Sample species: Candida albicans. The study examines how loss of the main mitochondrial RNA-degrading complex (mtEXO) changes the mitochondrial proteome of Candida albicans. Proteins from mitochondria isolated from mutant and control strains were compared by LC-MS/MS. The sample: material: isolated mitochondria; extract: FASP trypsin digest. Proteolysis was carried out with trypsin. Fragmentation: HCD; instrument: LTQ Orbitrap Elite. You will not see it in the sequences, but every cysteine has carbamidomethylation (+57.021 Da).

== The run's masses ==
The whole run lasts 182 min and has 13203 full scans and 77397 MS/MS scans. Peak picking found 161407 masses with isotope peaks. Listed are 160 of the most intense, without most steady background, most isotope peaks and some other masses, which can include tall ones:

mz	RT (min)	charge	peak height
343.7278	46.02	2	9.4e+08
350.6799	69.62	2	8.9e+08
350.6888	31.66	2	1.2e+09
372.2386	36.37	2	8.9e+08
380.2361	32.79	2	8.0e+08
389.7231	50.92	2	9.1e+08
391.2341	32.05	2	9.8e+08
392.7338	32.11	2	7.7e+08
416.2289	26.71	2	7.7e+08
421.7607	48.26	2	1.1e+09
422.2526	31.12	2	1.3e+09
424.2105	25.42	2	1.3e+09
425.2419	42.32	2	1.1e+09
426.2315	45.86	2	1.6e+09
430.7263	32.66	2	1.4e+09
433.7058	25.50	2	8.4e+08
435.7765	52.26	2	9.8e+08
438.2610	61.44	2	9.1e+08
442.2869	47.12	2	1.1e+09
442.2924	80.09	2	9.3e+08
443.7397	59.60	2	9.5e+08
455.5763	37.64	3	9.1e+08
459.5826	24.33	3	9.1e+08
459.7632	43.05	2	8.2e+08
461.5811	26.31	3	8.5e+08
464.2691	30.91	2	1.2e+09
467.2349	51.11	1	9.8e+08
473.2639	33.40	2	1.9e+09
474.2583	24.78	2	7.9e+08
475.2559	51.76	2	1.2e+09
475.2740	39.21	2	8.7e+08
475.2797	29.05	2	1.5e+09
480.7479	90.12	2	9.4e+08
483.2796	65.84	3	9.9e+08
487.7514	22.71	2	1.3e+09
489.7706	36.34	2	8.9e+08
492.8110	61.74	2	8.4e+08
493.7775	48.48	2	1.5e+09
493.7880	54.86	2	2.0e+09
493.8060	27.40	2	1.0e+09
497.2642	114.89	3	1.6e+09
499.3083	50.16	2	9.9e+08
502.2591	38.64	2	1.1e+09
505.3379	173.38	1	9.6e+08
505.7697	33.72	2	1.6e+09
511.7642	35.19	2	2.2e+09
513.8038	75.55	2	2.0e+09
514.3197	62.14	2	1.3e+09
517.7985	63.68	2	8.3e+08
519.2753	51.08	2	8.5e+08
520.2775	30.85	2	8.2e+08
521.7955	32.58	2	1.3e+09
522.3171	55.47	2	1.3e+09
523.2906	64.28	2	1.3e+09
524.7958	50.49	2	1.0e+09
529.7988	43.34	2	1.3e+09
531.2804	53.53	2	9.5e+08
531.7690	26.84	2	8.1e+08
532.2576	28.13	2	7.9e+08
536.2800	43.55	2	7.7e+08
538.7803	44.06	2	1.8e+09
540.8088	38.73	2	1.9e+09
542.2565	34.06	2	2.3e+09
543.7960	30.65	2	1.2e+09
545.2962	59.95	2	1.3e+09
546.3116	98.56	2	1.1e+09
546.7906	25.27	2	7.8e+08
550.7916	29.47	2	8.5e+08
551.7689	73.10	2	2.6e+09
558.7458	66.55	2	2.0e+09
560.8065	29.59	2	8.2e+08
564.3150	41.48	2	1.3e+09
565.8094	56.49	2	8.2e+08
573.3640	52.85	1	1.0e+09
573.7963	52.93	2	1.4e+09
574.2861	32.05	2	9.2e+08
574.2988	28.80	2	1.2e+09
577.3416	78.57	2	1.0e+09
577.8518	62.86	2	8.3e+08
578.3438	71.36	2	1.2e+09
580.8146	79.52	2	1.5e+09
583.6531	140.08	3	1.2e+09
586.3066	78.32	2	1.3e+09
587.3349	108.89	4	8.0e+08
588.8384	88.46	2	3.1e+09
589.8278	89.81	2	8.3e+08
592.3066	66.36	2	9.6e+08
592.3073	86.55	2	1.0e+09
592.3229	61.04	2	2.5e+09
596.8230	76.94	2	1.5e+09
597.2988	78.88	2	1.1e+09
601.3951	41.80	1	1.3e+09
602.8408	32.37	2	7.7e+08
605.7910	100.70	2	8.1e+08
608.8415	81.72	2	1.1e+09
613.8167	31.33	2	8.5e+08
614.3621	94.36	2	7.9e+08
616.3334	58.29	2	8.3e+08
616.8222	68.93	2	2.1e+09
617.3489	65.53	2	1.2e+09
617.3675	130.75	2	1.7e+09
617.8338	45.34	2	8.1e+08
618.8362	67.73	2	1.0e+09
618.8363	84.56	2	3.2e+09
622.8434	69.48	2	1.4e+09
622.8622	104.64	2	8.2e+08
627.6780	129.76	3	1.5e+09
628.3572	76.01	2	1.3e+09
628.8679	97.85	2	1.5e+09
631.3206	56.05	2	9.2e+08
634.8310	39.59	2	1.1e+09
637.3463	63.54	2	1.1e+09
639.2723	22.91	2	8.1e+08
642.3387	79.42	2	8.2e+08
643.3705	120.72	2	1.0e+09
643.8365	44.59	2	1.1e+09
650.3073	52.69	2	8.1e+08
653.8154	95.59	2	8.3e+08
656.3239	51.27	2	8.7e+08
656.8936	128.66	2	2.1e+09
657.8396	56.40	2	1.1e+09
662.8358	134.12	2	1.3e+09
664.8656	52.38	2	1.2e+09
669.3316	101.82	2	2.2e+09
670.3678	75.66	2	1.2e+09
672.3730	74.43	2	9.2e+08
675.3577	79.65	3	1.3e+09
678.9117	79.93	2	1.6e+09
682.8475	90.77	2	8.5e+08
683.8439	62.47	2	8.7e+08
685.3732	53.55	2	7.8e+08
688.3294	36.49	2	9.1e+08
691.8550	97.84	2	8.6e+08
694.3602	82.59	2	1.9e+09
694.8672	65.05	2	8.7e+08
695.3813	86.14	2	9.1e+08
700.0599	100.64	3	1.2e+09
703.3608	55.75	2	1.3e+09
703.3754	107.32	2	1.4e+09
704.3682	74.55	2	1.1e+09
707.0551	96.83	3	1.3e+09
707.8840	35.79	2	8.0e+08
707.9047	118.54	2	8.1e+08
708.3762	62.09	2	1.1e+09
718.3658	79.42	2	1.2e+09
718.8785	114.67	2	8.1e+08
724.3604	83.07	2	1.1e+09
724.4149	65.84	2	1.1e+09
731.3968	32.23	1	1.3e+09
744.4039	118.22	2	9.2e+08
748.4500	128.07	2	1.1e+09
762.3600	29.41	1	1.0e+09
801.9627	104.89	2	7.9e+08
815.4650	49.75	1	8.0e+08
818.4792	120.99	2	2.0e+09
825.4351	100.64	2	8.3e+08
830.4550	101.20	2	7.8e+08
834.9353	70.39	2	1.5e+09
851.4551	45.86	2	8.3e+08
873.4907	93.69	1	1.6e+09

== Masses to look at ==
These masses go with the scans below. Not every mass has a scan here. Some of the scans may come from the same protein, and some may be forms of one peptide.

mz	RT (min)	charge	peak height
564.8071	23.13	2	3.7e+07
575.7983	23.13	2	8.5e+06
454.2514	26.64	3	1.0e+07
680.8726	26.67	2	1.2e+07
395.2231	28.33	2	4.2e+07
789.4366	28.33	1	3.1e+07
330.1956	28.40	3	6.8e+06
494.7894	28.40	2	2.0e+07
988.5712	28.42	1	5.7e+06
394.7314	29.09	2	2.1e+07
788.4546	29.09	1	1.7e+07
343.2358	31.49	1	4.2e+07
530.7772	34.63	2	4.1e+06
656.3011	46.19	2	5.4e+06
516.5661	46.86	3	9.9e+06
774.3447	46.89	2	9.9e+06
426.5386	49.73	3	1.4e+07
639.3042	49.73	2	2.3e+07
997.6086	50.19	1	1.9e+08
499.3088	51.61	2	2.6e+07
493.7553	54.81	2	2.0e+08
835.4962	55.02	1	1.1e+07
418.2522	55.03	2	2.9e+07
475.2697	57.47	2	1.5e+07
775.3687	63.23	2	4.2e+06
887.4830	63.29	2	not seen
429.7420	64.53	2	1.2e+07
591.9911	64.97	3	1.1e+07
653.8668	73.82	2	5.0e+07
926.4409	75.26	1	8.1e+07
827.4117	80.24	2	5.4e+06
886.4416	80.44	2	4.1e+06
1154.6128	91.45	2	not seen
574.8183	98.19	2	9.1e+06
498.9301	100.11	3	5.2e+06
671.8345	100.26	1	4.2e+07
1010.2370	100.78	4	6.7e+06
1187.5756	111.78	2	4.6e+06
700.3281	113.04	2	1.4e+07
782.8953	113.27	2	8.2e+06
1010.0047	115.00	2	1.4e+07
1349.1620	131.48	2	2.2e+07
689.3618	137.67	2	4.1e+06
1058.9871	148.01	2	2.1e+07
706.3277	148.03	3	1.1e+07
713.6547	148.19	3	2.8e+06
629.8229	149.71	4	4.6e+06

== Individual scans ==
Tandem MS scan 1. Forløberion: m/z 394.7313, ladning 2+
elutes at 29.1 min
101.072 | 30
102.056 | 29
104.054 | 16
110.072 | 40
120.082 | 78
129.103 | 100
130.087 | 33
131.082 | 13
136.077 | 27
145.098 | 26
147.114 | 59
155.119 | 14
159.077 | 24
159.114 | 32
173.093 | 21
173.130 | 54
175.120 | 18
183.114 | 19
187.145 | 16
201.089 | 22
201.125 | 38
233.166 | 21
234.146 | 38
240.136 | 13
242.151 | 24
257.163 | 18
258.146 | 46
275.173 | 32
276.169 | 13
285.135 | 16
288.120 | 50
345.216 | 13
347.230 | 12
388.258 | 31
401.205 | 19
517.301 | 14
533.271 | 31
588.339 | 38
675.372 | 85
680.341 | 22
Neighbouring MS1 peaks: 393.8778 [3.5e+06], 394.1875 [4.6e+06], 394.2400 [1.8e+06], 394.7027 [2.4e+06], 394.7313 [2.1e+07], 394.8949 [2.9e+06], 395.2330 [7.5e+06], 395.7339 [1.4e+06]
Suggested sequence: LSAELQK
Match confidence: 99%
Peak identities: 101.072 -> imm(Q), 102.056 -> imm(E), 129.103 -> y1-18, 130.087 -> y1-17, 147.114 -> y1, 173.130 -> a2, 183.114 -> b2-18, 201.125 -> b2, 257.163 -> y2-18, 258.146 -> y2-17, 275.173 -> y2, 288.120 -> int(SAE), 388.258 -> y3, 401.205 -> b4, 517.301 -> y4, 588.339 -> y5, 675.372 -> y6

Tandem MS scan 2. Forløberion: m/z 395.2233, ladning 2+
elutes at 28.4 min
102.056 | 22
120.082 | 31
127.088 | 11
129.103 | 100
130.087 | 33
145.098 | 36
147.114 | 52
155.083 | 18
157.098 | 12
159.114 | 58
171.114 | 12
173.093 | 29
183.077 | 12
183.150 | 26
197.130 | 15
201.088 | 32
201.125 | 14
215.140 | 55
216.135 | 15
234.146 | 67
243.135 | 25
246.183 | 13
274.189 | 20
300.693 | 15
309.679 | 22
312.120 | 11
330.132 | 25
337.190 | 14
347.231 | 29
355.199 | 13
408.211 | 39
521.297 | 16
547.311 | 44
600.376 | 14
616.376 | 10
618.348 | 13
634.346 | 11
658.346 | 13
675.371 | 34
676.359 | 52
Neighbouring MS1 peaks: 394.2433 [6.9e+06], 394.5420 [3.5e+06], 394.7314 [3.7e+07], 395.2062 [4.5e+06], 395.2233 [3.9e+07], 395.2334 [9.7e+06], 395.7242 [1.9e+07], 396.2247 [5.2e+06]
Suggested sequence: IEAELSK
Match confidence: 99%
Peak identities: 102.056 -> imm(E), 129.103 -> y1-18, 130.087 -> y1-17, 147.114 -> y1, 215.140 -> a2, 216.135 -> y2-18, 234.146 -> y2, 243.135 -> b2, 312.120 -> int(EAE-18), 330.132 -> int(EAE), 347.231 -> y3, 547.311 -> y5, 658.346 -> y6-18, 676.359 -> y6

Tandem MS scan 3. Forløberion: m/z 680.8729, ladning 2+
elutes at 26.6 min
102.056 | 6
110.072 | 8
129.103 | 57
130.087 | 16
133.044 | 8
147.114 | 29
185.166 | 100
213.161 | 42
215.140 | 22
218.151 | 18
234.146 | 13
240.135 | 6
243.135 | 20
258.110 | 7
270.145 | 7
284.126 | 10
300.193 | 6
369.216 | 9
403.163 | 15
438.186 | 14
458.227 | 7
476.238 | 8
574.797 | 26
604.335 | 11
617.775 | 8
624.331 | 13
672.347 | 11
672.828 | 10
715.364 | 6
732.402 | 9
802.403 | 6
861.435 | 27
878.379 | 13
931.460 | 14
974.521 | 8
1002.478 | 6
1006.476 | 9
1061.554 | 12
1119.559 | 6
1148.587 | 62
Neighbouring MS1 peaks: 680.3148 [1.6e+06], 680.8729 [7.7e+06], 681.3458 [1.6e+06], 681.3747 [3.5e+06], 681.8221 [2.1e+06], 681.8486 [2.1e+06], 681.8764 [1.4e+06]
Suggested sequence: IVSSIEQKEEAK
Match confidence: 99%
Peak identities: 102.056 -> imm(E), 129.103 -> y1-18, 130.087 -> y1-17, 147.114 -> y1, 185.166 -> a2, 213.161 -> b2, 215.140 -> int(IE-28), 218.151 -> y2, 243.135 -> int(IE), 258.110 -> int(EQ), 300.193 -> b3, 369.216 -> b4-18, 458.227 -> y4-18, 476.238 -> y4, 574.797 -> y10(2+), 604.335 -> y5, 624.331 -> y11(2+), 715.364 -> y6-17, 861.435 -> y7, 974.521 -> y8, 1061.554 -> y9, 1148.587 -> y10

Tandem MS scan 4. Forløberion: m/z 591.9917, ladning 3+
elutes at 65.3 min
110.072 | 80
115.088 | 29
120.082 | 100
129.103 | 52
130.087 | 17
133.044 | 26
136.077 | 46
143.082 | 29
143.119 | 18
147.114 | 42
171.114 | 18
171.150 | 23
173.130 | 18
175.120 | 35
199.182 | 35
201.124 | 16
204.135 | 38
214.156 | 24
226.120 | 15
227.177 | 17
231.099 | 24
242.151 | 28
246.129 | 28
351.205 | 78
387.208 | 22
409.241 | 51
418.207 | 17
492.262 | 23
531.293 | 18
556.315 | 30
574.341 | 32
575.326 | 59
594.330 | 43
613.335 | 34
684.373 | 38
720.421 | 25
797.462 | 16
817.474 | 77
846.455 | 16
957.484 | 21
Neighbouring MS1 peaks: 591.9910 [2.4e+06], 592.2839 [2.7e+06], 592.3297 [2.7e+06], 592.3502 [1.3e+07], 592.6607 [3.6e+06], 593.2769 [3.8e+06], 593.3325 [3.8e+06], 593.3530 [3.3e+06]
Suggested sequence: AASDVAVTELPPTHPIR
Match confidence: 90%
Peak identities: 110.072 -> imm(H), 115.088 -> a2, 143.082 -> b2, 175.120 -> y1, 409.241 -> y7(2+), 720.421 -> y6, 817.474 -> y7
Probable co-eluting peptide: ILCLAGPPGTGK [z=2] - 147.114 -> y1, 204.135 -> y2, 227.177 -> b2, 387.208 -> b3, 556.315 -> y6, 613.335 -> y7, 684.373 -> y8, 797.462 -> y9, 957.484 -> y10

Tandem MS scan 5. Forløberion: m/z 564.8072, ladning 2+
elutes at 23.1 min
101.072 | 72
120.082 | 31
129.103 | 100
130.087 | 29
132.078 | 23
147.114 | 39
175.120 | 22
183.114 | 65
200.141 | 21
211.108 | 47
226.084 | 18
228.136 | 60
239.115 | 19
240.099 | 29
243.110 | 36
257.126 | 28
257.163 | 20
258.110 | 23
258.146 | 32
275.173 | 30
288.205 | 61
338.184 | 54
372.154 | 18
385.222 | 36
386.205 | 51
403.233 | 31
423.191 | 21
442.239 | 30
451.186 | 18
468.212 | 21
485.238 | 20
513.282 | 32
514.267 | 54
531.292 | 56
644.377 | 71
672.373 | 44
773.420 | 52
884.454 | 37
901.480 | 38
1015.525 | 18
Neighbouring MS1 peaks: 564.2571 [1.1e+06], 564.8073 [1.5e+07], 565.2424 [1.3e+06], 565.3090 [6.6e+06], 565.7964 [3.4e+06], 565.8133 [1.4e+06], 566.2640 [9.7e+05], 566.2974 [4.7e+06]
Suggested sequence: LNQEIQQQK
Match confidence: 99%
Peak identities: 101.072 -> imm(Q), 129.103 -> y1-18, 130.087 -> y1-17, 147.114 -> y1, 200.141 -> a2, 211.108 -> b2-17, 228.136 -> b2, 240.099 -> int(QE-18), 243.110 -> int(NQ), 257.126 -> int(QQ), 257.163 -> y2-18, 258.110 -> int(QE), 258.146 -> y2-17, 275.173 -> y2, 338.184 -> b3-18, 372.154 -> int(NQE), 385.222 -> y3-18, 386.205 -> y3-17, 403.233 -> y3, 442.239 -> y7-18(2+), 468.212 -> b4-17, 485.238 -> b4, 513.282 -> y4-18, 514.267 -> y4-17, 531.292 -> y4, 644.377 -> y5, 773.420 -> y6, 884.454 -> y7-17, 901.480 -> y7, 1015.525 -> y8

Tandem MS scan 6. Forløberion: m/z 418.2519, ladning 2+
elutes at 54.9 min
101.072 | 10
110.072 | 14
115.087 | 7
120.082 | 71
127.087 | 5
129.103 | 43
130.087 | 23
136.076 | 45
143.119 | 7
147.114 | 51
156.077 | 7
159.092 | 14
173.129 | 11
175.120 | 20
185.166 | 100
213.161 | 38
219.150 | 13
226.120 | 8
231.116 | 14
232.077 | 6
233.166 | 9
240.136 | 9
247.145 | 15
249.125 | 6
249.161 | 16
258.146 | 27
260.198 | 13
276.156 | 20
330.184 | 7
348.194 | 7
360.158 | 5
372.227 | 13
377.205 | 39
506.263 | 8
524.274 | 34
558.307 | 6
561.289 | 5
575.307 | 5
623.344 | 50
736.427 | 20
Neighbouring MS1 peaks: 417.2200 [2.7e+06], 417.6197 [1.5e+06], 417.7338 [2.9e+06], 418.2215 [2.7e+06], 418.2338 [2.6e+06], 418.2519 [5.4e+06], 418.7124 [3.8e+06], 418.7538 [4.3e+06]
Suggested sequence: VLVFTEK
Match confidence: 99%
Peak identities: 120.082 -> imm(F), 129.103 -> y1-18, 130.087 -> y1-17, 147.114 -> y1, 185.166 -> a2, 213.161 -> b2, 219.150 -> int(VF-28), 231.116 -> int(FT-18), 247.145 -> int(VF), 249.125 -> int(FT), 258.146 -> y2-18, 276.156 -> y2, 330.184 -> int(VFT-18), 348.194 -> int(VFT), 377.205 -> y3, 506.263 -> y4-18, 524.274 -> y4, 623.344 -> y5, 736.427 -> y6

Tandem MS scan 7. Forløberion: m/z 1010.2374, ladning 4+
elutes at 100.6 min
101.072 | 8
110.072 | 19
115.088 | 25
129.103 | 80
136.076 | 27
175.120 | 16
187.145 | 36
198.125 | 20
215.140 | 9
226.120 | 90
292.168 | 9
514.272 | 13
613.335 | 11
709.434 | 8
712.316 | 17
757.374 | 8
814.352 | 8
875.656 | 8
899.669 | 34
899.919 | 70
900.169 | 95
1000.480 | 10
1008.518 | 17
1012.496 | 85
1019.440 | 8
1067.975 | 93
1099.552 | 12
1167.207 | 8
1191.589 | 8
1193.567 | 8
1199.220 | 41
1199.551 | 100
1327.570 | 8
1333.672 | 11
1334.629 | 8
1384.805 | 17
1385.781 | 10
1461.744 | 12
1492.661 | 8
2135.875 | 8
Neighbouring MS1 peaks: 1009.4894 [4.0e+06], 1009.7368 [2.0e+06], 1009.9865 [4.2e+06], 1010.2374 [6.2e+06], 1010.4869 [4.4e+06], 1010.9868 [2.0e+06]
Suggested sequence: TIPQPPGYVVGTVNDAYKPPSPEHYEGSYHWTYER via the M+3 peak
Match confidence: 50%
Other possibilities: TIPQPPGYVVGTVN[+0.9840]DAYKPPSPEHYEGSYHWTYER via the M+2 peak (10%)
Peak identities for the first candidate: 101.072 -> imm(Q), 110.072 -> imm(H), 136.076 -> imm(Y), 175.120 -> y1, 187.145 -> a2, 215.140 -> b2, 613.335 -> int(PPGYVV), 712.316 -> y17(3+), 814.352 -> y12(2+), 1019.440 -> y16(2+), 1067.975 -> y17(2+), 1199.220 -> y31(3+), 1199.551 -> y31(3+) 13C, 1327.570 -> y10

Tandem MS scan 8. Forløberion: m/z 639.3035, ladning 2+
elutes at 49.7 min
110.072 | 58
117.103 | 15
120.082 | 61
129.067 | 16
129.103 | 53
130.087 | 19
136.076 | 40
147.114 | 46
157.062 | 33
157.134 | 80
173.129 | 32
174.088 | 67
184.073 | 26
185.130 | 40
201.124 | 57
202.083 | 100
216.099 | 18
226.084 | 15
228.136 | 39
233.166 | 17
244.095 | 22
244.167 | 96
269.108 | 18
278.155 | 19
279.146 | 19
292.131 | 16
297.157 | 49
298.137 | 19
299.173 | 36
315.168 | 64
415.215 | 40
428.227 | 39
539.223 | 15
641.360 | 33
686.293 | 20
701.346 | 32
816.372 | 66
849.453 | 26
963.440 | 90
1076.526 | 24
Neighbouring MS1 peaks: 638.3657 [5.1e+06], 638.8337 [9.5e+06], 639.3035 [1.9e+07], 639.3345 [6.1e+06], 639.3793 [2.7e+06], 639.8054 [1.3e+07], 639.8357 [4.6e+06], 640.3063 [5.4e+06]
Suggested sequence: NSLFDTNAHMK
Match confidence: 99%
Peak identities: 110.072 -> imm(H), 120.082 -> imm(F), 129.103 -> y1-18, 130.087 -> y1-17, 147.114 -> y1, 173.129 -> int(SL-28), 174.088 -> a2, 184.073 -> b2-18, 201.124 -> int(SL), 202.083 -> b2, 216.099 -> int(TN), 269.108 -> int(HM), 278.155 -> y2, 297.157 -> b3-18, 315.168 -> b3, 415.215 -> y3, 701.346 -> y6, 816.372 -> y7, 963.440 -> y8, 1076.526 -> y9

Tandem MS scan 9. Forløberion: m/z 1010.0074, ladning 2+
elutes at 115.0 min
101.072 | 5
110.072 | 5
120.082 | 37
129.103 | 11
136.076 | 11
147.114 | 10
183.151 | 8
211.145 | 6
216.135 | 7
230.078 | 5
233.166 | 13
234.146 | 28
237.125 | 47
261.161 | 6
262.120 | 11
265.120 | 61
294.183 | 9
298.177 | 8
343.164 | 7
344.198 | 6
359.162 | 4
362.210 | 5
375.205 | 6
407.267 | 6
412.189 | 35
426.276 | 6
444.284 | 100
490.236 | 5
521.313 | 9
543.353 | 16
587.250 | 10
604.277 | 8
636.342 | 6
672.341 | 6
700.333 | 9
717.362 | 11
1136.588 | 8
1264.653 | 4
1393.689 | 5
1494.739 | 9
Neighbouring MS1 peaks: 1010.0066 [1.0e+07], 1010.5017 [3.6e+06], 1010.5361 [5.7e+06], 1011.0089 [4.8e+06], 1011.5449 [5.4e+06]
Suggested sequence: TYFITEQSYDEVVPLSK
Match confidence: 99%
Peak identities: 101.072 -> imm(Q), 120.082 -> imm(F), 129.103 -> y1-18, 136.076 -> imm(Y), 147.114 -> y1, 183.151 -> int(PL-28), 211.145 -> int(PL), 216.135 -> y2-18, 233.166 -> int(FI-28), 234.146 -> y2, 237.125 -> a2, 261.161 -> int(FI), 265.120 -> b2, 298.177 -> int(PLS), 344.198 -> int(FIT-18), 362.210 -> int(FIT), 412.189 -> b3, 426.276 -> y4-18, 444.284 -> y4, 543.353 -> y5, 1136.588 -> y10, 1264.653 -> y11, 1393.689 -> y12, 1494.739 -> y13

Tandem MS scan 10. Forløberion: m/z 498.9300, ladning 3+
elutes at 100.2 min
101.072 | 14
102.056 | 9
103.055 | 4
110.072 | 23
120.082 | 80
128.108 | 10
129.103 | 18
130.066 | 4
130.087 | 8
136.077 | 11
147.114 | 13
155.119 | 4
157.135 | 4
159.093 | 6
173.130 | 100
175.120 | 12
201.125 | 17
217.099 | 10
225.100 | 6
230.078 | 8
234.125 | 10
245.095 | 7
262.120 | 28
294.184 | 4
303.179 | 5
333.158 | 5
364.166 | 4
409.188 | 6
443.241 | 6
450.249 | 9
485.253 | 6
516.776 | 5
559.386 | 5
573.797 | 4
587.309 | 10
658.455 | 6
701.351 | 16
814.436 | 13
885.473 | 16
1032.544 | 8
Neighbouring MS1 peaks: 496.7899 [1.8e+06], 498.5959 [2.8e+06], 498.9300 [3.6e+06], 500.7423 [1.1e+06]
Suggested sequence: TVFNFALNHFQR via the M+1 peak
Match confidence: 99%
Peak identities: 101.072 -> imm(Q), 110.072 -> imm(H), 120.082 -> imm(F), 173.130 -> a2, 175.120 -> y1, 201.125 -> b2, 234.125 -> int(FN-28), 262.120 -> int(FN), 303.179 -> y2, 333.158 -> int(NFA), 409.188 -> int(FNF), 443.241 -> y7(2+), 450.249 -> y3, 516.776 -> y8(2+), 573.797 -> y9(2+), 587.309 -> y4, 701.351 -> y5, 814.436 -> y6, 885.473 -> y7, 1032.544 -> y8

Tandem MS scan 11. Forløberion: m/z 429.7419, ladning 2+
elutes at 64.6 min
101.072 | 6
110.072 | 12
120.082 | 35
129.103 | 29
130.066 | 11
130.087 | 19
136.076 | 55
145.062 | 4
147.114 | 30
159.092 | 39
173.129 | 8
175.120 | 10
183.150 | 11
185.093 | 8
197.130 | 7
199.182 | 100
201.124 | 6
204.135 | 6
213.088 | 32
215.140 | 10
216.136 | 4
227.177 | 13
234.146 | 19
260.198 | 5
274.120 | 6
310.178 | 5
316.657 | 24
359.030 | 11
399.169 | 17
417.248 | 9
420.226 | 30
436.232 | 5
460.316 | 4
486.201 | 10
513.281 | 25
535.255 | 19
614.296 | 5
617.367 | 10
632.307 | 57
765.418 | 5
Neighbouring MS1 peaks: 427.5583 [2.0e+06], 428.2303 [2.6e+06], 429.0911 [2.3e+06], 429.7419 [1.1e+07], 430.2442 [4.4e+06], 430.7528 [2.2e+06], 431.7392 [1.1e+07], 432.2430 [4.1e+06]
Suggested sequence: LIPDWSK
Match confidence: 99%
Peak identities: 129.103 -> y1-18, 130.087 -> y1-17, 147.114 -> y1, 159.092 -> imm(W), 185.093 -> int(PD-28), 199.182 -> a2, 213.088 -> int(PD), 216.136 -> y2-18, 227.177 -> b2, 234.146 -> y2, 274.120 -> int(WS), 316.657 -> y5(2+), 399.169 -> int(PDW), 420.226 -> y3, 486.201 -> int(PDWS), 535.255 -> y4, 614.296 -> y5-18, 632.307 -> y5

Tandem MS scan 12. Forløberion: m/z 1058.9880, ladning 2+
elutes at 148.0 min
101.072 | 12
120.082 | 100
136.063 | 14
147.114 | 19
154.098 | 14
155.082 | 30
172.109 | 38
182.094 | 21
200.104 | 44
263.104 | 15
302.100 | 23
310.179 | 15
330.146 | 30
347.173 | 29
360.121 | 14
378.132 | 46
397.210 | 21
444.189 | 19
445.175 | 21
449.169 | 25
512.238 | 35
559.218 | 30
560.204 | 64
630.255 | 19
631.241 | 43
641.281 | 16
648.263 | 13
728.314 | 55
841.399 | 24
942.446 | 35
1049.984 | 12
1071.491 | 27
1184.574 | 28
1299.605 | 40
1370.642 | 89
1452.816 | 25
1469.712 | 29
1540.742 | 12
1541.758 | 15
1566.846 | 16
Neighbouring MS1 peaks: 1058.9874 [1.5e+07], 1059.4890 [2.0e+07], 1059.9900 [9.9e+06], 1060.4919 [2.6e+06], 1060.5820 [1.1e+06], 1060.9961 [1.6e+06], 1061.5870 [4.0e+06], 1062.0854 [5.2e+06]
Suggested sequence: QAFDDAVADLETLSEDSYK
Match confidence: 99%
Peak identities: 101.072 -> a1, 120.082 -> imm(F), 147.114 -> y1, 172.109 -> a2, 182.094 -> b2-18, 200.104 -> b2, 263.104 -> int(FD), 302.100 -> int(DDA), 310.179 -> y2, 330.146 -> b3-17, 347.173 -> b3, 378.132 -> int(FDD), 397.210 -> y3, 444.189 -> b4-18, 445.175 -> b4-17, 449.169 -> int(AFDD), 512.238 -> y4, 559.218 -> b5-18, 560.204 -> b5-17, 630.255 -> b6-18, 631.241 -> b6-17, 641.281 -> y5, 648.263 -> b6, 728.314 -> y6, 841.399 -> y7, 942.446 -> y8, 1049.984 -> precursor-18(2+), 1071.491 -> y9, 1184.574 -> y10, 1299.605 -> y11, 1370.642 -> y12, 1469.712 -> y13, 1540.742 -> y14, 1541.758 -> y14 13C

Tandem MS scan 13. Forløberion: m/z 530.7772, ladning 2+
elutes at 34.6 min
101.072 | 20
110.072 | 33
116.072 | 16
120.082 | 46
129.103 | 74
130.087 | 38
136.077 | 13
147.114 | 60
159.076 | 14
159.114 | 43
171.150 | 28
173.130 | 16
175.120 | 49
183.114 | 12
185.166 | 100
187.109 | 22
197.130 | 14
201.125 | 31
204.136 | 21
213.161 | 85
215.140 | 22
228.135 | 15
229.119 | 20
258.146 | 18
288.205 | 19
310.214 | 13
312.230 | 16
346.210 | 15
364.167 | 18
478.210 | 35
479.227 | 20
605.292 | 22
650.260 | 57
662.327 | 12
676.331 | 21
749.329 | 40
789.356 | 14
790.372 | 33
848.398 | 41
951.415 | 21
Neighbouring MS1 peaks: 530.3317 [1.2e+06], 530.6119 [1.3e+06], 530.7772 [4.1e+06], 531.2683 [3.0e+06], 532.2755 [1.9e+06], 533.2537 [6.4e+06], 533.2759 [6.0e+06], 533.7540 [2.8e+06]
Suggested sequence: IVVVGDGGCGK
Match confidence: 99%
Peak identities: 129.103 -> y1-18, 130.087 -> y1-17, 147.114 -> y1, 185.166 -> a2, 187.109 -> y2-17, 204.136 -> y2, 213.161 -> b2, 312.230 -> b3, 364.167 -> y3, 478.210 -> y5, 650.260 -> y7, 749.329 -> y8, 848.398 -> y9

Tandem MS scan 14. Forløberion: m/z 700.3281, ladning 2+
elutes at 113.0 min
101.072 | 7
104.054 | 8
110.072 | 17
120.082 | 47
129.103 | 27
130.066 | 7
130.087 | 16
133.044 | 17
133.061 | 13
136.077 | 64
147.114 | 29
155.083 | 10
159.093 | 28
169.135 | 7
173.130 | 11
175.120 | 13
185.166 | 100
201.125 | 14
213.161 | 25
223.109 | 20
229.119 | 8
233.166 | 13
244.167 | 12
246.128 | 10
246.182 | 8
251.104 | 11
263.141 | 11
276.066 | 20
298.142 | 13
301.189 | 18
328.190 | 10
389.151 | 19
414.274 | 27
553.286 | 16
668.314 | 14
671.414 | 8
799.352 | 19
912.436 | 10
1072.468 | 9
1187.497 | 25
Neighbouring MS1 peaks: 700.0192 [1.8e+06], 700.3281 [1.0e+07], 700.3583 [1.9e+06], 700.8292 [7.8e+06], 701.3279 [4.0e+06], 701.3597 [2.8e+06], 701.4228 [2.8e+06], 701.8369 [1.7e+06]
Suggested sequence: VIDCLMDCFVK
Match confidence: 99%
Peak identities: 104.054 -> imm(M), 120.082 -> imm(F), 129.103 -> y1-18, 130.087 -> y1-17, 133.044 -> imm(C(cam)), 147.114 -> y1, 185.166 -> a2, 201.125 -> int(ID-28), 213.161 -> b2, 229.119 -> int(ID), 246.182 -> y2, 276.066 -> int(DC), 328.190 -> b3, 389.151 -> int(IDC), 553.286 -> y4, 668.314 -> y5, 799.352 -> y6, 912.436 -> y7, 1072.468 -> y8, 1187.497 -> y9

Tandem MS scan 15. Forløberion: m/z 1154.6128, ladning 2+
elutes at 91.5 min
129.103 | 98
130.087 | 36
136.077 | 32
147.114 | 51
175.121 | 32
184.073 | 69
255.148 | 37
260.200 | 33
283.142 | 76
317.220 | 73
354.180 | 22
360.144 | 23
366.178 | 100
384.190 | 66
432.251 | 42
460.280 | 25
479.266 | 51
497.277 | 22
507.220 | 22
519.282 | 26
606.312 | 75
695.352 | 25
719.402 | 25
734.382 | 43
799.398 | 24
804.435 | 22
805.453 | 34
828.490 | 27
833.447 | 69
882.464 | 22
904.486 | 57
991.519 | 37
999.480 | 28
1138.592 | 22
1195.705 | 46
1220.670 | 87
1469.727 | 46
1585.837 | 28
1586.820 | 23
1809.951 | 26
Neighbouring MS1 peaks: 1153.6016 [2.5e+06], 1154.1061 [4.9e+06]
Suggested sequence: none found

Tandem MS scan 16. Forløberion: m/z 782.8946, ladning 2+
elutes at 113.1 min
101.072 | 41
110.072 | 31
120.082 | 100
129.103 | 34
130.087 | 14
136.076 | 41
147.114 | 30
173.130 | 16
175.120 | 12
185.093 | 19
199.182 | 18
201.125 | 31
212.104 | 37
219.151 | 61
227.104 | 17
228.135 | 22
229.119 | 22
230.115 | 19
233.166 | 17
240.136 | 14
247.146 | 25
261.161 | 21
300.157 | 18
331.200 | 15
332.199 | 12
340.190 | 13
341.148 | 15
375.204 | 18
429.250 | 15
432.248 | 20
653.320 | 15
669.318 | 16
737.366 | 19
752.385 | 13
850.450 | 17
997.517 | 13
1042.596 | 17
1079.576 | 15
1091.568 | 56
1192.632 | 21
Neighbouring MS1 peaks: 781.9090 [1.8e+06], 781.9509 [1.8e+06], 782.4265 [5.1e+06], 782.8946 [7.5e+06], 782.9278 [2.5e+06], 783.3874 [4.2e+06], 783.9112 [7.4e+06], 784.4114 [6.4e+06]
Suggested sequence: LNPNEFLTLTSCR
Match confidence: 90%
Peak identities: 120.082 -> imm(F), 175.120 -> y1, 228.135 -> b2, 341.148 -> int(PNE), 737.366 -> y6, 850.450 -> y7, 997.517 -> y8

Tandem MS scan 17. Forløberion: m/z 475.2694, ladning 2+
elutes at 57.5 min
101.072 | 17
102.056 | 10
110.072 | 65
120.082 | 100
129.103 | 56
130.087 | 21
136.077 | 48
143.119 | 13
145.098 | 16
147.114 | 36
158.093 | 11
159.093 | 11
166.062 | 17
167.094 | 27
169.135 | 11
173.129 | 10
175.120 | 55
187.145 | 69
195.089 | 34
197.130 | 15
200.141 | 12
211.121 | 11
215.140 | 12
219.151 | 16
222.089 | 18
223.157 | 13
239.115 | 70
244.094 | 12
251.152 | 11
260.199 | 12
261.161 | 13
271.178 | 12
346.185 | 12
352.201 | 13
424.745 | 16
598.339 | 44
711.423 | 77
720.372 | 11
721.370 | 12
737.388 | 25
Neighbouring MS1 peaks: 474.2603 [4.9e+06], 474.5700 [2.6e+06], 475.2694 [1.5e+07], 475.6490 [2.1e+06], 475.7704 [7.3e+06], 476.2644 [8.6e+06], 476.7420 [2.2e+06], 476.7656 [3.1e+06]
Suggested sequence: THLFYIR
Match confidence: 99%
Peak identities: 110.072 -> imm(H), 120.082 -> imm(F), 136.077 -> imm(Y), 158.093 -> y1-17, 175.120 -> y1, 211.121 -> a2, 223.157 -> int(HL-28), 239.115 -> b2, 251.152 -> int(HL), 261.161 -> int(LF), 271.178 -> y2-17, 352.201 -> b3, 424.745 -> y6(2+), 598.339 -> y4, 711.423 -> y5

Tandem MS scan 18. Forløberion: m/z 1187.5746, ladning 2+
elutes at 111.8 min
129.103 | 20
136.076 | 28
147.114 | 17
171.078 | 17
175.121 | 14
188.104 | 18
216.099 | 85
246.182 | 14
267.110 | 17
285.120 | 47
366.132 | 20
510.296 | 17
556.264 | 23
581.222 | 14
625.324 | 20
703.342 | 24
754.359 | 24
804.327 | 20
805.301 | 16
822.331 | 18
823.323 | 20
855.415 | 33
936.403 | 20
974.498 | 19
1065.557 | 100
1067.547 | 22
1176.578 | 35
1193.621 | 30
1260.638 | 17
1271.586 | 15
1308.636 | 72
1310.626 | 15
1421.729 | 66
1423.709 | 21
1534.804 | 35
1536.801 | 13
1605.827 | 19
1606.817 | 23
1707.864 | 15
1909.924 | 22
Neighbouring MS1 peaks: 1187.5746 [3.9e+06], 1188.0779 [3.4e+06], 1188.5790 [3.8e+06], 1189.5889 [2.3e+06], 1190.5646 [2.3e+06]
Suggested sequence: NTSYDSTALLDQPLTEDTYVK
Match confidence: 99%
Peak identities: 129.103 -> y1-18, 136.076 -> imm(Y), 147.114 -> y1, 188.104 -> a2, 216.099 -> b2, 246.182 -> y2, 285.120 -> b3-18, 366.132 -> int(SYD), 510.296 -> y4, 556.264 -> int(PLTED), 581.222 -> b5, 625.324 -> y5, 754.359 -> y6, 822.331 -> b8-18, 823.323 -> b8-17, 855.415 -> y7, 936.403 -> b9-17, 1065.557 -> y9, 1176.578 -> y10-17, 1193.621 -> y10, 1308.636 -> y11, 1421.729 -> y12, 1534.804 -> y13, 1605.827 -> y14, 1606.817 -> y14 13C

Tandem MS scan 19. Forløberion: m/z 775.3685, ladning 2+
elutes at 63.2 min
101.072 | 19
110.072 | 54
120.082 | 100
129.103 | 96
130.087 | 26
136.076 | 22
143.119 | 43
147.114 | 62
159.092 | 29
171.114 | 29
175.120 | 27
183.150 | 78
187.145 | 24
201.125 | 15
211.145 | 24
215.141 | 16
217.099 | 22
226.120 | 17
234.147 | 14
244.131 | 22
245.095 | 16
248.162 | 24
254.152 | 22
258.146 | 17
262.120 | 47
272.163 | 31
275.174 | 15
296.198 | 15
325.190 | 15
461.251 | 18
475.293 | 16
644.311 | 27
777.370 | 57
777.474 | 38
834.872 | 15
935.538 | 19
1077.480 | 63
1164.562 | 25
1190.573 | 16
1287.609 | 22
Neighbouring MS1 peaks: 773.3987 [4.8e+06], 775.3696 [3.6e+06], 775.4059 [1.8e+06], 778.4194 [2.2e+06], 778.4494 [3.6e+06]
Suggested sequence: FNPINDEDETNIK via the M+1 peak
Match confidence: 90%
Peak identities: 120.082 -> imm(F), 129.103 -> y1-18, 130.087 -> y1-17, 147.114 -> y1, 245.095 -> b2-17, 262.120 -> b2, 325.190 -> int(NPI), 475.293 -> y4, 644.311 -> y11(2+), 1077.480 -> y9, 1190.573 -> y10, 1287.609 -> y11

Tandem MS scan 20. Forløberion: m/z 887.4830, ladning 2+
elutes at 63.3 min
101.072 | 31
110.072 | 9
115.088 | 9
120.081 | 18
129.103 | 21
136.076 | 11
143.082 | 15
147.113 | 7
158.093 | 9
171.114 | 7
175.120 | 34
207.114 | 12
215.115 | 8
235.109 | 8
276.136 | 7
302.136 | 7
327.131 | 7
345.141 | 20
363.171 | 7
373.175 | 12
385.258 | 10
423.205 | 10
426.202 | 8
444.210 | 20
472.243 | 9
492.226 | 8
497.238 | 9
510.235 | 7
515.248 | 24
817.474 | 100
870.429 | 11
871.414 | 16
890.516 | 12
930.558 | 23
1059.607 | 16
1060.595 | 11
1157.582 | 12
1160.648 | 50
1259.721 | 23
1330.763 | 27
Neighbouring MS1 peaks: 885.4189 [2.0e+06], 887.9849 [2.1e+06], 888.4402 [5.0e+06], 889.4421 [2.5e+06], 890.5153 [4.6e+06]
Same neutral mass as scan 4, at another charge, but 2 min earlier. Shared peaks include scan 4's b2, y1 and y7.
Suggested sequence: AASDVAVTELPPTHPIR
Match confidence: 99%
Peak identities: 110.072 -> imm(H), 115.088 -> a2, 143.082 -> b2, 158.093 -> y1-17, 171.114 -> int(VA), 175.120 -> y1, 302.136 -> int(SDV), 327.131 -> b4-18, 345.141 -> b4, 373.175 -> int(ASDV), 385.258 -> y3, 426.202 -> b5-18, 444.210 -> b5, 497.238 -> b6-18, 515.248 -> b6, 817.474 -> y7, 930.558 -> y8, 1059.607 -> y9, 1160.648 -> y10, 1259.721 -> y11, 1330.763 -> y12

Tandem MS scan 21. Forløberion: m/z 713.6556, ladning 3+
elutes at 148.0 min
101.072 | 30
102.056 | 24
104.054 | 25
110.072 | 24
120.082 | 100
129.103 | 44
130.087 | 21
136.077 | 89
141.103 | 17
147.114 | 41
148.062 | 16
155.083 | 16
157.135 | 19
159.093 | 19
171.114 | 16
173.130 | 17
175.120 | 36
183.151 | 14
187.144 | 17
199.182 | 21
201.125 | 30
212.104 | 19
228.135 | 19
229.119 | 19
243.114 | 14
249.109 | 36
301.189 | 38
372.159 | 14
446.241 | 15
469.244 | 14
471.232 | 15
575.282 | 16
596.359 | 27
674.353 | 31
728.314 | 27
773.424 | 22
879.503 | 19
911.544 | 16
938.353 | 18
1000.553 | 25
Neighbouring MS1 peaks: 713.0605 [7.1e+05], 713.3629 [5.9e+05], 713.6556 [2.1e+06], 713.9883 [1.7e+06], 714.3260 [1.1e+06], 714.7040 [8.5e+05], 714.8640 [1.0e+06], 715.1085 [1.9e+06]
Suggested sequence: QAFDDAVADLETLSEDSYK, carrying a sodium ion in place of a proton (+21.982 Da) at an undetermined site
Match confidence: 40%
Peak identities: 101.072 -> a1, 102.056 -> imm(E), 120.082 -> imm(F), 129.103 -> y1-18, 130.087 -> y1-17, 136.077 -> imm(Y), 147.114 -> y1, 728.314 -> y6, 938.353 -> b9-17

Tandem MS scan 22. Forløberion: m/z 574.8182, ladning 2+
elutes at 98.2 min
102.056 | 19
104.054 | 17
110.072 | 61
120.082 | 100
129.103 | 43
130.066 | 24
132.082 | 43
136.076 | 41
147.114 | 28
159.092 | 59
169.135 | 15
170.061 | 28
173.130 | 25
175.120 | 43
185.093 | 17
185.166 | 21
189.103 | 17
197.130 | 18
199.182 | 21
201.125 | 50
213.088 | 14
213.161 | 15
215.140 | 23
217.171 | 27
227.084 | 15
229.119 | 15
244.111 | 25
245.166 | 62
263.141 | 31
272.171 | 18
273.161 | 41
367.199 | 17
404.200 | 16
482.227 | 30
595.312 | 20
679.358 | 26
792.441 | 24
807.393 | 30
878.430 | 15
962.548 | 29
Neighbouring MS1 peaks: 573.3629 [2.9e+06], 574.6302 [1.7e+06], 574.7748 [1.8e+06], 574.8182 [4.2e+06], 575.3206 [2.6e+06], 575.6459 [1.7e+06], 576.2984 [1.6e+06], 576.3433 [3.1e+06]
Suggested sequence: WGLINYQVR
Match confidence: 99%
Peak identities: 136.076 -> imm(Y), 159.092 -> imm(W), 175.120 -> y1, 244.111 -> b2, 679.358 -> y5, 792.441 -> y6, 962.548 -> y8

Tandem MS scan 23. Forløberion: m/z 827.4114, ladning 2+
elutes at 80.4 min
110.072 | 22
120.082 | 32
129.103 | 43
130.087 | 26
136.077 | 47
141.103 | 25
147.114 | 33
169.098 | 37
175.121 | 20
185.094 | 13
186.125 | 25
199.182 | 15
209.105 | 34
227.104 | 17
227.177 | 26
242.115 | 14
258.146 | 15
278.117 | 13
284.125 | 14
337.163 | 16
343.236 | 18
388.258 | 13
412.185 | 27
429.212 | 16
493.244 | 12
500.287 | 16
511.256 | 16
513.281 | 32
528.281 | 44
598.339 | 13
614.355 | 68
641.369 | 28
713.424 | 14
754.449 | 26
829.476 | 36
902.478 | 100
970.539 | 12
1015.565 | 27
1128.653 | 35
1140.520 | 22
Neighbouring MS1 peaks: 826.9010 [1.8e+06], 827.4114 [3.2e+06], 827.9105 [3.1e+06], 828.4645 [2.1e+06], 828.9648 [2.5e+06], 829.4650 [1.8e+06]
Suggested sequence: TTGYNFQEVPEIQK
Match confidence: 90%
Peak identities: 120.082 -> imm(F), 129.103 -> y1-18, 130.087 -> y1-17, 136.077 -> imm(Y), 147.114 -> y1, 185.094 -> b2-18, 242.115 -> b3-18, 258.146 -> y2-17, 388.258 -> y3, 614.355 -> y5, 713.424 -> y6

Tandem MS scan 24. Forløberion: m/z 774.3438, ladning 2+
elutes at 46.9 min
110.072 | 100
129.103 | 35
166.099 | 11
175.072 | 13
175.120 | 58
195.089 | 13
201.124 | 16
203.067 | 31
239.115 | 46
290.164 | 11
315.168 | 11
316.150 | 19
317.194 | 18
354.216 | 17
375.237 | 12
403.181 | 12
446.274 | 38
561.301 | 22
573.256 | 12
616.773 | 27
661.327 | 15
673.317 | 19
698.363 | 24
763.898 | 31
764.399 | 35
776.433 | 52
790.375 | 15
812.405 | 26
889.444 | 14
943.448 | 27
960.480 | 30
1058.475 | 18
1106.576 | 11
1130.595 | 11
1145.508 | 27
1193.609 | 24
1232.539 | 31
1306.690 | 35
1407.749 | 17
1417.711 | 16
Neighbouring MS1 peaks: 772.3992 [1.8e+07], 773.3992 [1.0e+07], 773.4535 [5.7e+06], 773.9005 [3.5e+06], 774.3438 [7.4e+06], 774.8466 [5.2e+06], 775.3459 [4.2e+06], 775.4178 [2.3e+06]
Suggested sequence: SDLSSDMNHDASIR
Match confidence: 99%
Peak identities: 110.072 -> imm(H), 175.072 -> a2, 175.120 -> y1, 201.124 -> int(LS), 203.067 -> b2, 316.150 -> b3, 375.237 -> y3, 403.181 -> b4, 446.274 -> y4, 561.301 -> y5, 573.256 -> y10(2+), 616.773 -> y11(2+), 673.317 -> y12(2+), 698.363 -> y6, 812.405 -> y7, 943.448 -> y8, 1058.475 -> y9, 1145.508 -> y10, 1232.539 -> y11

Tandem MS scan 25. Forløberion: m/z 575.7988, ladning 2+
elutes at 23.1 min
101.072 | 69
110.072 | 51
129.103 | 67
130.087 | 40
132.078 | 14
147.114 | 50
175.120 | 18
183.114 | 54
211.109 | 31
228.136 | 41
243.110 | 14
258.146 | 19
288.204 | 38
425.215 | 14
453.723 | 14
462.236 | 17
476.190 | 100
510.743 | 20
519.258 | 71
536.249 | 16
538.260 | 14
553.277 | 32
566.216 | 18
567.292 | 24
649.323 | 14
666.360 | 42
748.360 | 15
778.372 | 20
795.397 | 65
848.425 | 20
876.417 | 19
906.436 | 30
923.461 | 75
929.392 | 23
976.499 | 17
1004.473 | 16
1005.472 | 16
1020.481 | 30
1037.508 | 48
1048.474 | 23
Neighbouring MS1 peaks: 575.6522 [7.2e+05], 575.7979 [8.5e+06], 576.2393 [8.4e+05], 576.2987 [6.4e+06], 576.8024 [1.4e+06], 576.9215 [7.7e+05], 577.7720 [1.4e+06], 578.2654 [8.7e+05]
Suggested sequence: not identified

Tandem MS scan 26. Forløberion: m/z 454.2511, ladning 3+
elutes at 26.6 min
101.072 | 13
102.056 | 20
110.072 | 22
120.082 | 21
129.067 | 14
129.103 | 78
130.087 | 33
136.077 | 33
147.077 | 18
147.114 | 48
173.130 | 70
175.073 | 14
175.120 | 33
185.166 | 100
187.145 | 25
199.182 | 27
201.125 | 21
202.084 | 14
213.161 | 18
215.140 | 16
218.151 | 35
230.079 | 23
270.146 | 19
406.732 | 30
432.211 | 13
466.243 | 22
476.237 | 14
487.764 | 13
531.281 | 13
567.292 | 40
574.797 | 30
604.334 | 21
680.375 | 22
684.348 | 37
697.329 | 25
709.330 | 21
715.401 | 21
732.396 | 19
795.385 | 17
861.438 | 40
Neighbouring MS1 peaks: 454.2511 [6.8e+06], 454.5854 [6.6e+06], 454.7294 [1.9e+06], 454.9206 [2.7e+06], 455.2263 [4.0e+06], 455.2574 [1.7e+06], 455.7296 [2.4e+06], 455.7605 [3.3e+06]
The same neutral mass as scan 3, in a different charge state and at about the same time. Recurring here: that scan's b2, y1, y2, y4, y5, y7 and y10(2+).
Suggested sequence: IVSSIEQKEEAK
Match confidence: 99%
Peak identities: 101.072 -> imm(Q), 102.056 -> imm(E), 129.103 -> y1-18, 130.087 -> y1-17, 147.114 -> y1, 185.166 -> a2, 201.125 -> y2-17, 213.161 -> b2, 218.151 -> y2, 476.237 -> y4, 487.764 -> y8(2+), 531.281 -> y9(2+), 574.797 -> y10(2+), 604.334 -> y5, 732.396 -> y6, 861.438 -> y7

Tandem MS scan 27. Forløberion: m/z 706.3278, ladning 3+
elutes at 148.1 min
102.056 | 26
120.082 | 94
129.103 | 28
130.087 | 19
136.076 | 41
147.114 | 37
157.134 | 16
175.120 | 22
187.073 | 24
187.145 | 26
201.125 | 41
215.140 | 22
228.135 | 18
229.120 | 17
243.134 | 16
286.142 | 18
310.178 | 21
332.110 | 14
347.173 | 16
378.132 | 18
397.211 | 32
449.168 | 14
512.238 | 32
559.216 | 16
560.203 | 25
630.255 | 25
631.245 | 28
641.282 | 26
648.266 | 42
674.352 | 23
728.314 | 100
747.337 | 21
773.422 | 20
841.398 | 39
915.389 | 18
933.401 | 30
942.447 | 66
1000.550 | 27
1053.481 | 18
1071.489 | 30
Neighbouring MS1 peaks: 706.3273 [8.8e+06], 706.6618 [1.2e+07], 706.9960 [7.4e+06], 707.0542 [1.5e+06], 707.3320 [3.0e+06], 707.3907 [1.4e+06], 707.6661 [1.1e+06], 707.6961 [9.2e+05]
The same neutral mass as scan 12, in a different charge state and at about the same time. The peaks in common include that scan's y2, y3, y4, y5, y6, y7, y8 and y9.
Suggested sequence: QAFDDAVADLETLSEDSYK
Match confidence: 99%
Peak identities: 102.056 -> imm(E), 120.082 -> imm(F), 129.103 -> y1-18, 130.087 -> y1-17, 136.076 -> imm(Y), 147.114 -> y1, 187.073 -> int(DA), 187.145 -> int(TL-28), 201.125 -> int(LS), 215.140 -> int(TL), 229.120 -> int(DL), 243.134 -> int(LE), 286.142 -> int(DAV), 310.178 -> y2, 332.110 -> int(SED), 347.173 -> b3, 378.132 -> int(FDD), 397.211 -> y3, 449.168 -> int(AFDD), 512.238 -> y4, 559.216 -> b5-18, 560.203 -> b5-17, 630.255 -> b6-18, 631.245 -> b6-17, 641.282 -> y5, 648.266 -> b6, 728.314 -> y6, 747.337 -> b7, 841.398 -> y7, 915.389 -> b9-18, 933.401 -> b9, 942.447 -> y8, 1053.481 -> y9-18, 1071.489 -> y9

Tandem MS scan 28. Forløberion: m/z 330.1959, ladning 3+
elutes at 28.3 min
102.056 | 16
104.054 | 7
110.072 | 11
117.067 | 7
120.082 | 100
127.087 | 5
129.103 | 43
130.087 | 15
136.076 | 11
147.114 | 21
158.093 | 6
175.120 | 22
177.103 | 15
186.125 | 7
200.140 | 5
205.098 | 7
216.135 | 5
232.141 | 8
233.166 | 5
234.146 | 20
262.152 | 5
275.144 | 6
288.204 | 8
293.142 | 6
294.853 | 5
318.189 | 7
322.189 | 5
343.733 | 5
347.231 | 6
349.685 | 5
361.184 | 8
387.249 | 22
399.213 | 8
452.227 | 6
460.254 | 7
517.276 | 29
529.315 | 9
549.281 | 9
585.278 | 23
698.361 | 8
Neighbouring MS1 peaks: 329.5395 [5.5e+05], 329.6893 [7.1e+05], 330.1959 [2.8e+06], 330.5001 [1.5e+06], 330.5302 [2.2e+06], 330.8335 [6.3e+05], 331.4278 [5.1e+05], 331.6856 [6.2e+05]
Against scan 2, this peptide measures about 199.13 Da heavier. The peaks in common include that scan's y1, y2 and y3.
Suggested sequence: AKIEAELSK
Match confidence: 90%
Peak identities: 102.056 -> imm(E), 129.103 -> y1-18, 130.087 -> y1-17, 147.114 -> y1, 200.140 -> b2, 216.135 -> y2-18, 234.146 -> y2, 347.231 -> y3

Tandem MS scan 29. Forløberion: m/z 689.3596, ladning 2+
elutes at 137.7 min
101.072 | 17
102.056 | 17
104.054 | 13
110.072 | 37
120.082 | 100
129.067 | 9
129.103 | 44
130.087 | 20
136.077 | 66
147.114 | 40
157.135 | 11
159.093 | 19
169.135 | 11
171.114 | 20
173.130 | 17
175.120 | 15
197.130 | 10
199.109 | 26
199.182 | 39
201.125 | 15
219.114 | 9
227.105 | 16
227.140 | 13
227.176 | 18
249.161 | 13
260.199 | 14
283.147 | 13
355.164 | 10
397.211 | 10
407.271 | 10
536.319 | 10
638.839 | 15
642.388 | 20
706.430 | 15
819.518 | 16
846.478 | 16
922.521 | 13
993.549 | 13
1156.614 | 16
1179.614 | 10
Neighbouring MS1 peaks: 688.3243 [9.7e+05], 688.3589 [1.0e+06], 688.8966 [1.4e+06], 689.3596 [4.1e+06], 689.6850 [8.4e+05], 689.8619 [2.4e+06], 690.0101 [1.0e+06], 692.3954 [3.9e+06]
Suggested sequence: TPEQCILEFLK
Match confidence: 99%
Peak identities: 101.072 -> imm(Q), 102.056 -> imm(E), 120.082 -> imm(F), 129.103 -> y1-18, 130.087 -> y1-17, 147.114 -> y1, 171.114 -> a2, 199.109 -> b2, 260.199 -> y2, 355.164 -> int(PEQ), 407.271 -> y3, 638.839 -> y10(2+), 922.521 -> y7, 1179.614 -> y9

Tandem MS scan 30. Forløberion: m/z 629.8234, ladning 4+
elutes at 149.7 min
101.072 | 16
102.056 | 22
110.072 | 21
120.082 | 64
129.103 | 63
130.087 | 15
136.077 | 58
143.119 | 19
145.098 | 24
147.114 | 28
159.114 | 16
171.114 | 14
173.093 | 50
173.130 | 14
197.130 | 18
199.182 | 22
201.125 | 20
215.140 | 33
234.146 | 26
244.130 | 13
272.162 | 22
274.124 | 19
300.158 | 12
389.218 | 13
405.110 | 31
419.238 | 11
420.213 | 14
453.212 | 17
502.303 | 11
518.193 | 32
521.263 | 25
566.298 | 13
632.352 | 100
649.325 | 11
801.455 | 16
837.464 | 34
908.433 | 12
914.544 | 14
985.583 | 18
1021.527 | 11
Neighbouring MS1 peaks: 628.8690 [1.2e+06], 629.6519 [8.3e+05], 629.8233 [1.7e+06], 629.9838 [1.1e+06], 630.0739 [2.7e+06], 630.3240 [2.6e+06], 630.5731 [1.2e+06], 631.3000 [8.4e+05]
Suggested sequence: ICEDILSVLSDHLITSAQTGESK
Match confidence: 90%
Peak identities: 101.072 -> imm(Q), 102.056 -> imm(E), 110.072 -> imm(H), 129.103 -> y1-18, 130.087 -> y1-17, 147.114 -> y1, 173.093 -> y3-18(2+), 234.146 -> y2, 274.124 -> b2, 405.110 -> int(CED), 420.213 -> y4, 453.212 -> int(LSDH), 518.193 -> b4, 521.263 -> y5, 649.325 -> y6, 908.433 -> y9, 1021.527 -> y10
Probable co-eluting peptide: TAVALDAILNQK [z=2] - 272.162 -> b3, 389.218 -> y3, 502.303 -> y4, 801.455 -> y7, 914.544 -> y8, 985.583 -> y9

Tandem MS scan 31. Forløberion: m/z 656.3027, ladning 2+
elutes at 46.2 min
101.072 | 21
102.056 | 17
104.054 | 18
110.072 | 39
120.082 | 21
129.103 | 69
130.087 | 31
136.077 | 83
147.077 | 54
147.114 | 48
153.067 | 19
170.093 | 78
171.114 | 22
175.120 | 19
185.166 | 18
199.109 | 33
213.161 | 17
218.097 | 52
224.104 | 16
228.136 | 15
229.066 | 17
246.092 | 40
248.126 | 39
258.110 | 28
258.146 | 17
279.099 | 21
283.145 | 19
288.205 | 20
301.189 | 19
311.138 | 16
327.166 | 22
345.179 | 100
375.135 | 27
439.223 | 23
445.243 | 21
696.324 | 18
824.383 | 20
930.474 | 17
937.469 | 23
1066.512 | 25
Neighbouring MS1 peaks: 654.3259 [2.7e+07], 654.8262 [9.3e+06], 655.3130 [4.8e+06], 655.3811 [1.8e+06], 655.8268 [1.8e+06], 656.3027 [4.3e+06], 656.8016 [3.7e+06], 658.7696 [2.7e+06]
Suggested sequence: NMELQEQYEK
Match confidence: 99%
Peak identities: 101.072 -> imm(Q), 102.056 -> imm(E), 104.054 -> imm(M), 129.103 -> y1-18, 130.087 -> y1-17, 136.077 -> imm(Y), 147.114 -> y1, 218.097 -> a2, 229.066 -> b2-17, 246.092 -> b2, 258.146 -> y2-18, 375.135 -> b3, 439.223 -> y3, 696.324 -> y5, 824.383 -> y6, 937.469 -> y7, 1066.512 -> y8

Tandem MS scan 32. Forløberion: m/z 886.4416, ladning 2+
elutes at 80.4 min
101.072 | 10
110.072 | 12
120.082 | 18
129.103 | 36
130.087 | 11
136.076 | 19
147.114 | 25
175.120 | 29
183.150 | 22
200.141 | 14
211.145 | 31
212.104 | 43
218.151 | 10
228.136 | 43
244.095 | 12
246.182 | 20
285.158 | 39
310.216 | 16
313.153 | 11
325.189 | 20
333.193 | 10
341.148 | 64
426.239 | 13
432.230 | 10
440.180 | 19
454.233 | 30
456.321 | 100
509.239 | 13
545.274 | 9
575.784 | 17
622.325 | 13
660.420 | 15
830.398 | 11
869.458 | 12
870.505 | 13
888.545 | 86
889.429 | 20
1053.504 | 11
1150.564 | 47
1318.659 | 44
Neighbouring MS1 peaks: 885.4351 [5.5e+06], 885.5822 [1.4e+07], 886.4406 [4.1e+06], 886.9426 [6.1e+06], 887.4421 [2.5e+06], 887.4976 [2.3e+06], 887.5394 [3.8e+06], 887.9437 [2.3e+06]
Suggested sequence: IPNEPAPGYNIEQMAK
Match confidence: 90%
Peak identities: 101.072 -> imm(Q), 129.103 -> y1-18, 130.087 -> y1-17, 136.076 -> imm(Y), 147.114 -> y1, 183.150 -> a2, 200.141 -> y2-18, 211.145 -> b2, 218.151 -> y2, 325.189 -> b3, 341.148 -> int(PNE), 426.239 -> a4, 454.233 -> b4, 509.239 -> int(PNEPA), 545.274 -> int(PGYNI), 575.784 -> y10(2+), 622.325 -> b6, 1053.504 -> b10, 1150.564 -> y10, 1318.659 -> y12

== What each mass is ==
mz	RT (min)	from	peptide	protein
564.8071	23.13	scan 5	LNQEIQQQK	GET1
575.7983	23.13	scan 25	not assigned	-
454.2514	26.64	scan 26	IVSSIEQKEEAK	BMH1
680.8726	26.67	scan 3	IVSSIEQKEEAK	BMH1
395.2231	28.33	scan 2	IEAELSK	BMH1
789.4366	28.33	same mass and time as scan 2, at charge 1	IEAELSK	BMH1
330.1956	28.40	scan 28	AKIEAELSK	BMH1
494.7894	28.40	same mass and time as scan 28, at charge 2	AKIEAELSK	BMH1
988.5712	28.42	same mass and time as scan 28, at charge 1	AKIEAELSK	BMH1
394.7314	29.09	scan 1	LSAELQK	GET1
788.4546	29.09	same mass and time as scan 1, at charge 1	LSAELQK	GET1
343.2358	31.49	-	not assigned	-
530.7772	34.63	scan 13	IVVVGDGGCGK	CRL1
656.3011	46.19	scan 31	NMELQEQYEK	CRL1
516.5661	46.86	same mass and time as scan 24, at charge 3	SDLSSDMNHDASIR	CRL1
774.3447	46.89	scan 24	SDLSSDMNHDASIR	CRL1
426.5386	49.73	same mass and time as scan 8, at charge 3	NSLFDTNAHMK	HGH1
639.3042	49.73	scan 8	NSLFDTNAHMK	HGH1
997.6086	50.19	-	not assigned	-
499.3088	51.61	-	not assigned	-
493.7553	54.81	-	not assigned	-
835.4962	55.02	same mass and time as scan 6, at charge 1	VLVFTEK	HGH1
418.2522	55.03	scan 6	VLVFTEK	HGH1
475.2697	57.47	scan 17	THLFYIR	GET1
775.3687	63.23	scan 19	FNPINDEDETNIK via the M+1 peak	Uncharacterized protein (A0A1D8PH73)
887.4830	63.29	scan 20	AASDVAVTELPPTHPIR	BMH1
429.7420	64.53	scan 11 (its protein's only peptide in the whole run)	LIPDWSK	SDH4 (rests on one peptide)
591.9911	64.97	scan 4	AASDVAVTELPPTHPIR	BMH1
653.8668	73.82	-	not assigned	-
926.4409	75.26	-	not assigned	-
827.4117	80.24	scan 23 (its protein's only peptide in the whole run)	TTGYNFQEVPEIQK	CDC25 (rests on one peptide)
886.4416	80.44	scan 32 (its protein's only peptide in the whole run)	IPNEPAPGYNIEQMAK	KAE1 (rests on one peptide)
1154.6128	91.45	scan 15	not assigned	-
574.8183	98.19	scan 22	WGLINYQVR	Uncharacterized protein (A0A1D8PH73)
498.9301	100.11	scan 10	TVFNFALNHFQR via the M+1 peak	CRL1
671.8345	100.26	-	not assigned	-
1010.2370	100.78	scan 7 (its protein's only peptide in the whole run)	TIPQPPGYVVGTVNDAYKPPSPEHYEGSYHWTYER via the M+3 peak (only a guess)	SDH4, if the peptide is right (rests on one peptide)
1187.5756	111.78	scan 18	NTSYDSTALLDQPLTEDTYVK	CRL1
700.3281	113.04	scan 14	VIDCLMDCFVK	HGH1
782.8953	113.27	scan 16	LNPNEFLTLTSCR	Uncharacterized protein (A0A1D8PH73)
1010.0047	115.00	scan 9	TYFITEQSYDEVVPLSK	HGH1
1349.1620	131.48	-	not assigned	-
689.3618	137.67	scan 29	TPEQCILEFLK	Uncharacterized protein (A0A1D8PH73)
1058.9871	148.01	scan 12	QAFDDAVADLETLSEDSYK	BMH1
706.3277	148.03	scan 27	QAFDDAVADLETLSEDSYK	BMH1
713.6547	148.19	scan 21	QAFDDAVADLETLSEDSYK + a sodium ion in place of a proton (+21.982 Da) (site open) (only a guess)	BMH1, if the peptide is right
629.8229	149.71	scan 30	ICEDILSVLSDHLITSAQTGESK	BMH1

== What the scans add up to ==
- Scans 1, 5 and 17: 3 peptides of Golgi to ER traffic protein 1 (GET1, Q5ACW6). These scans cover residues 89-104 and 133-139 of its 199 residues.
- Scans 2, 3, 4, 12, 20, 26, 27, 28 and 30: 6 peptides of 14-3-3 protein homolog (BMH1, O42766). These scans cover residues 63-74, 88-119, 155-171 and 198-216 of its 264 residues. Scan 21 may belong here too.
- Scans 6, 8, 9 and 14: 4 peptides of Hgh1p (HGH1, Q5AMR0). These scans cover residues 143-153, 183-206 and 222-232 of its 362 residues.
- Scans 10, 13, 18, 24 and 31: 5 peptides of Rho family GTPase (CRL1, Q5A904). These scans cover residues 78-88, 190-203, 226-247 and 290-310 of its 346 residues.
- Scans 16, 19, 22 and 29: 4 peptides of Uncharacterized protein (CAALFM_C204620WA, A0A1D8PH73). These scans cover residues 471-483, 503-511, 664-674 and 681-693 of its 971 residues.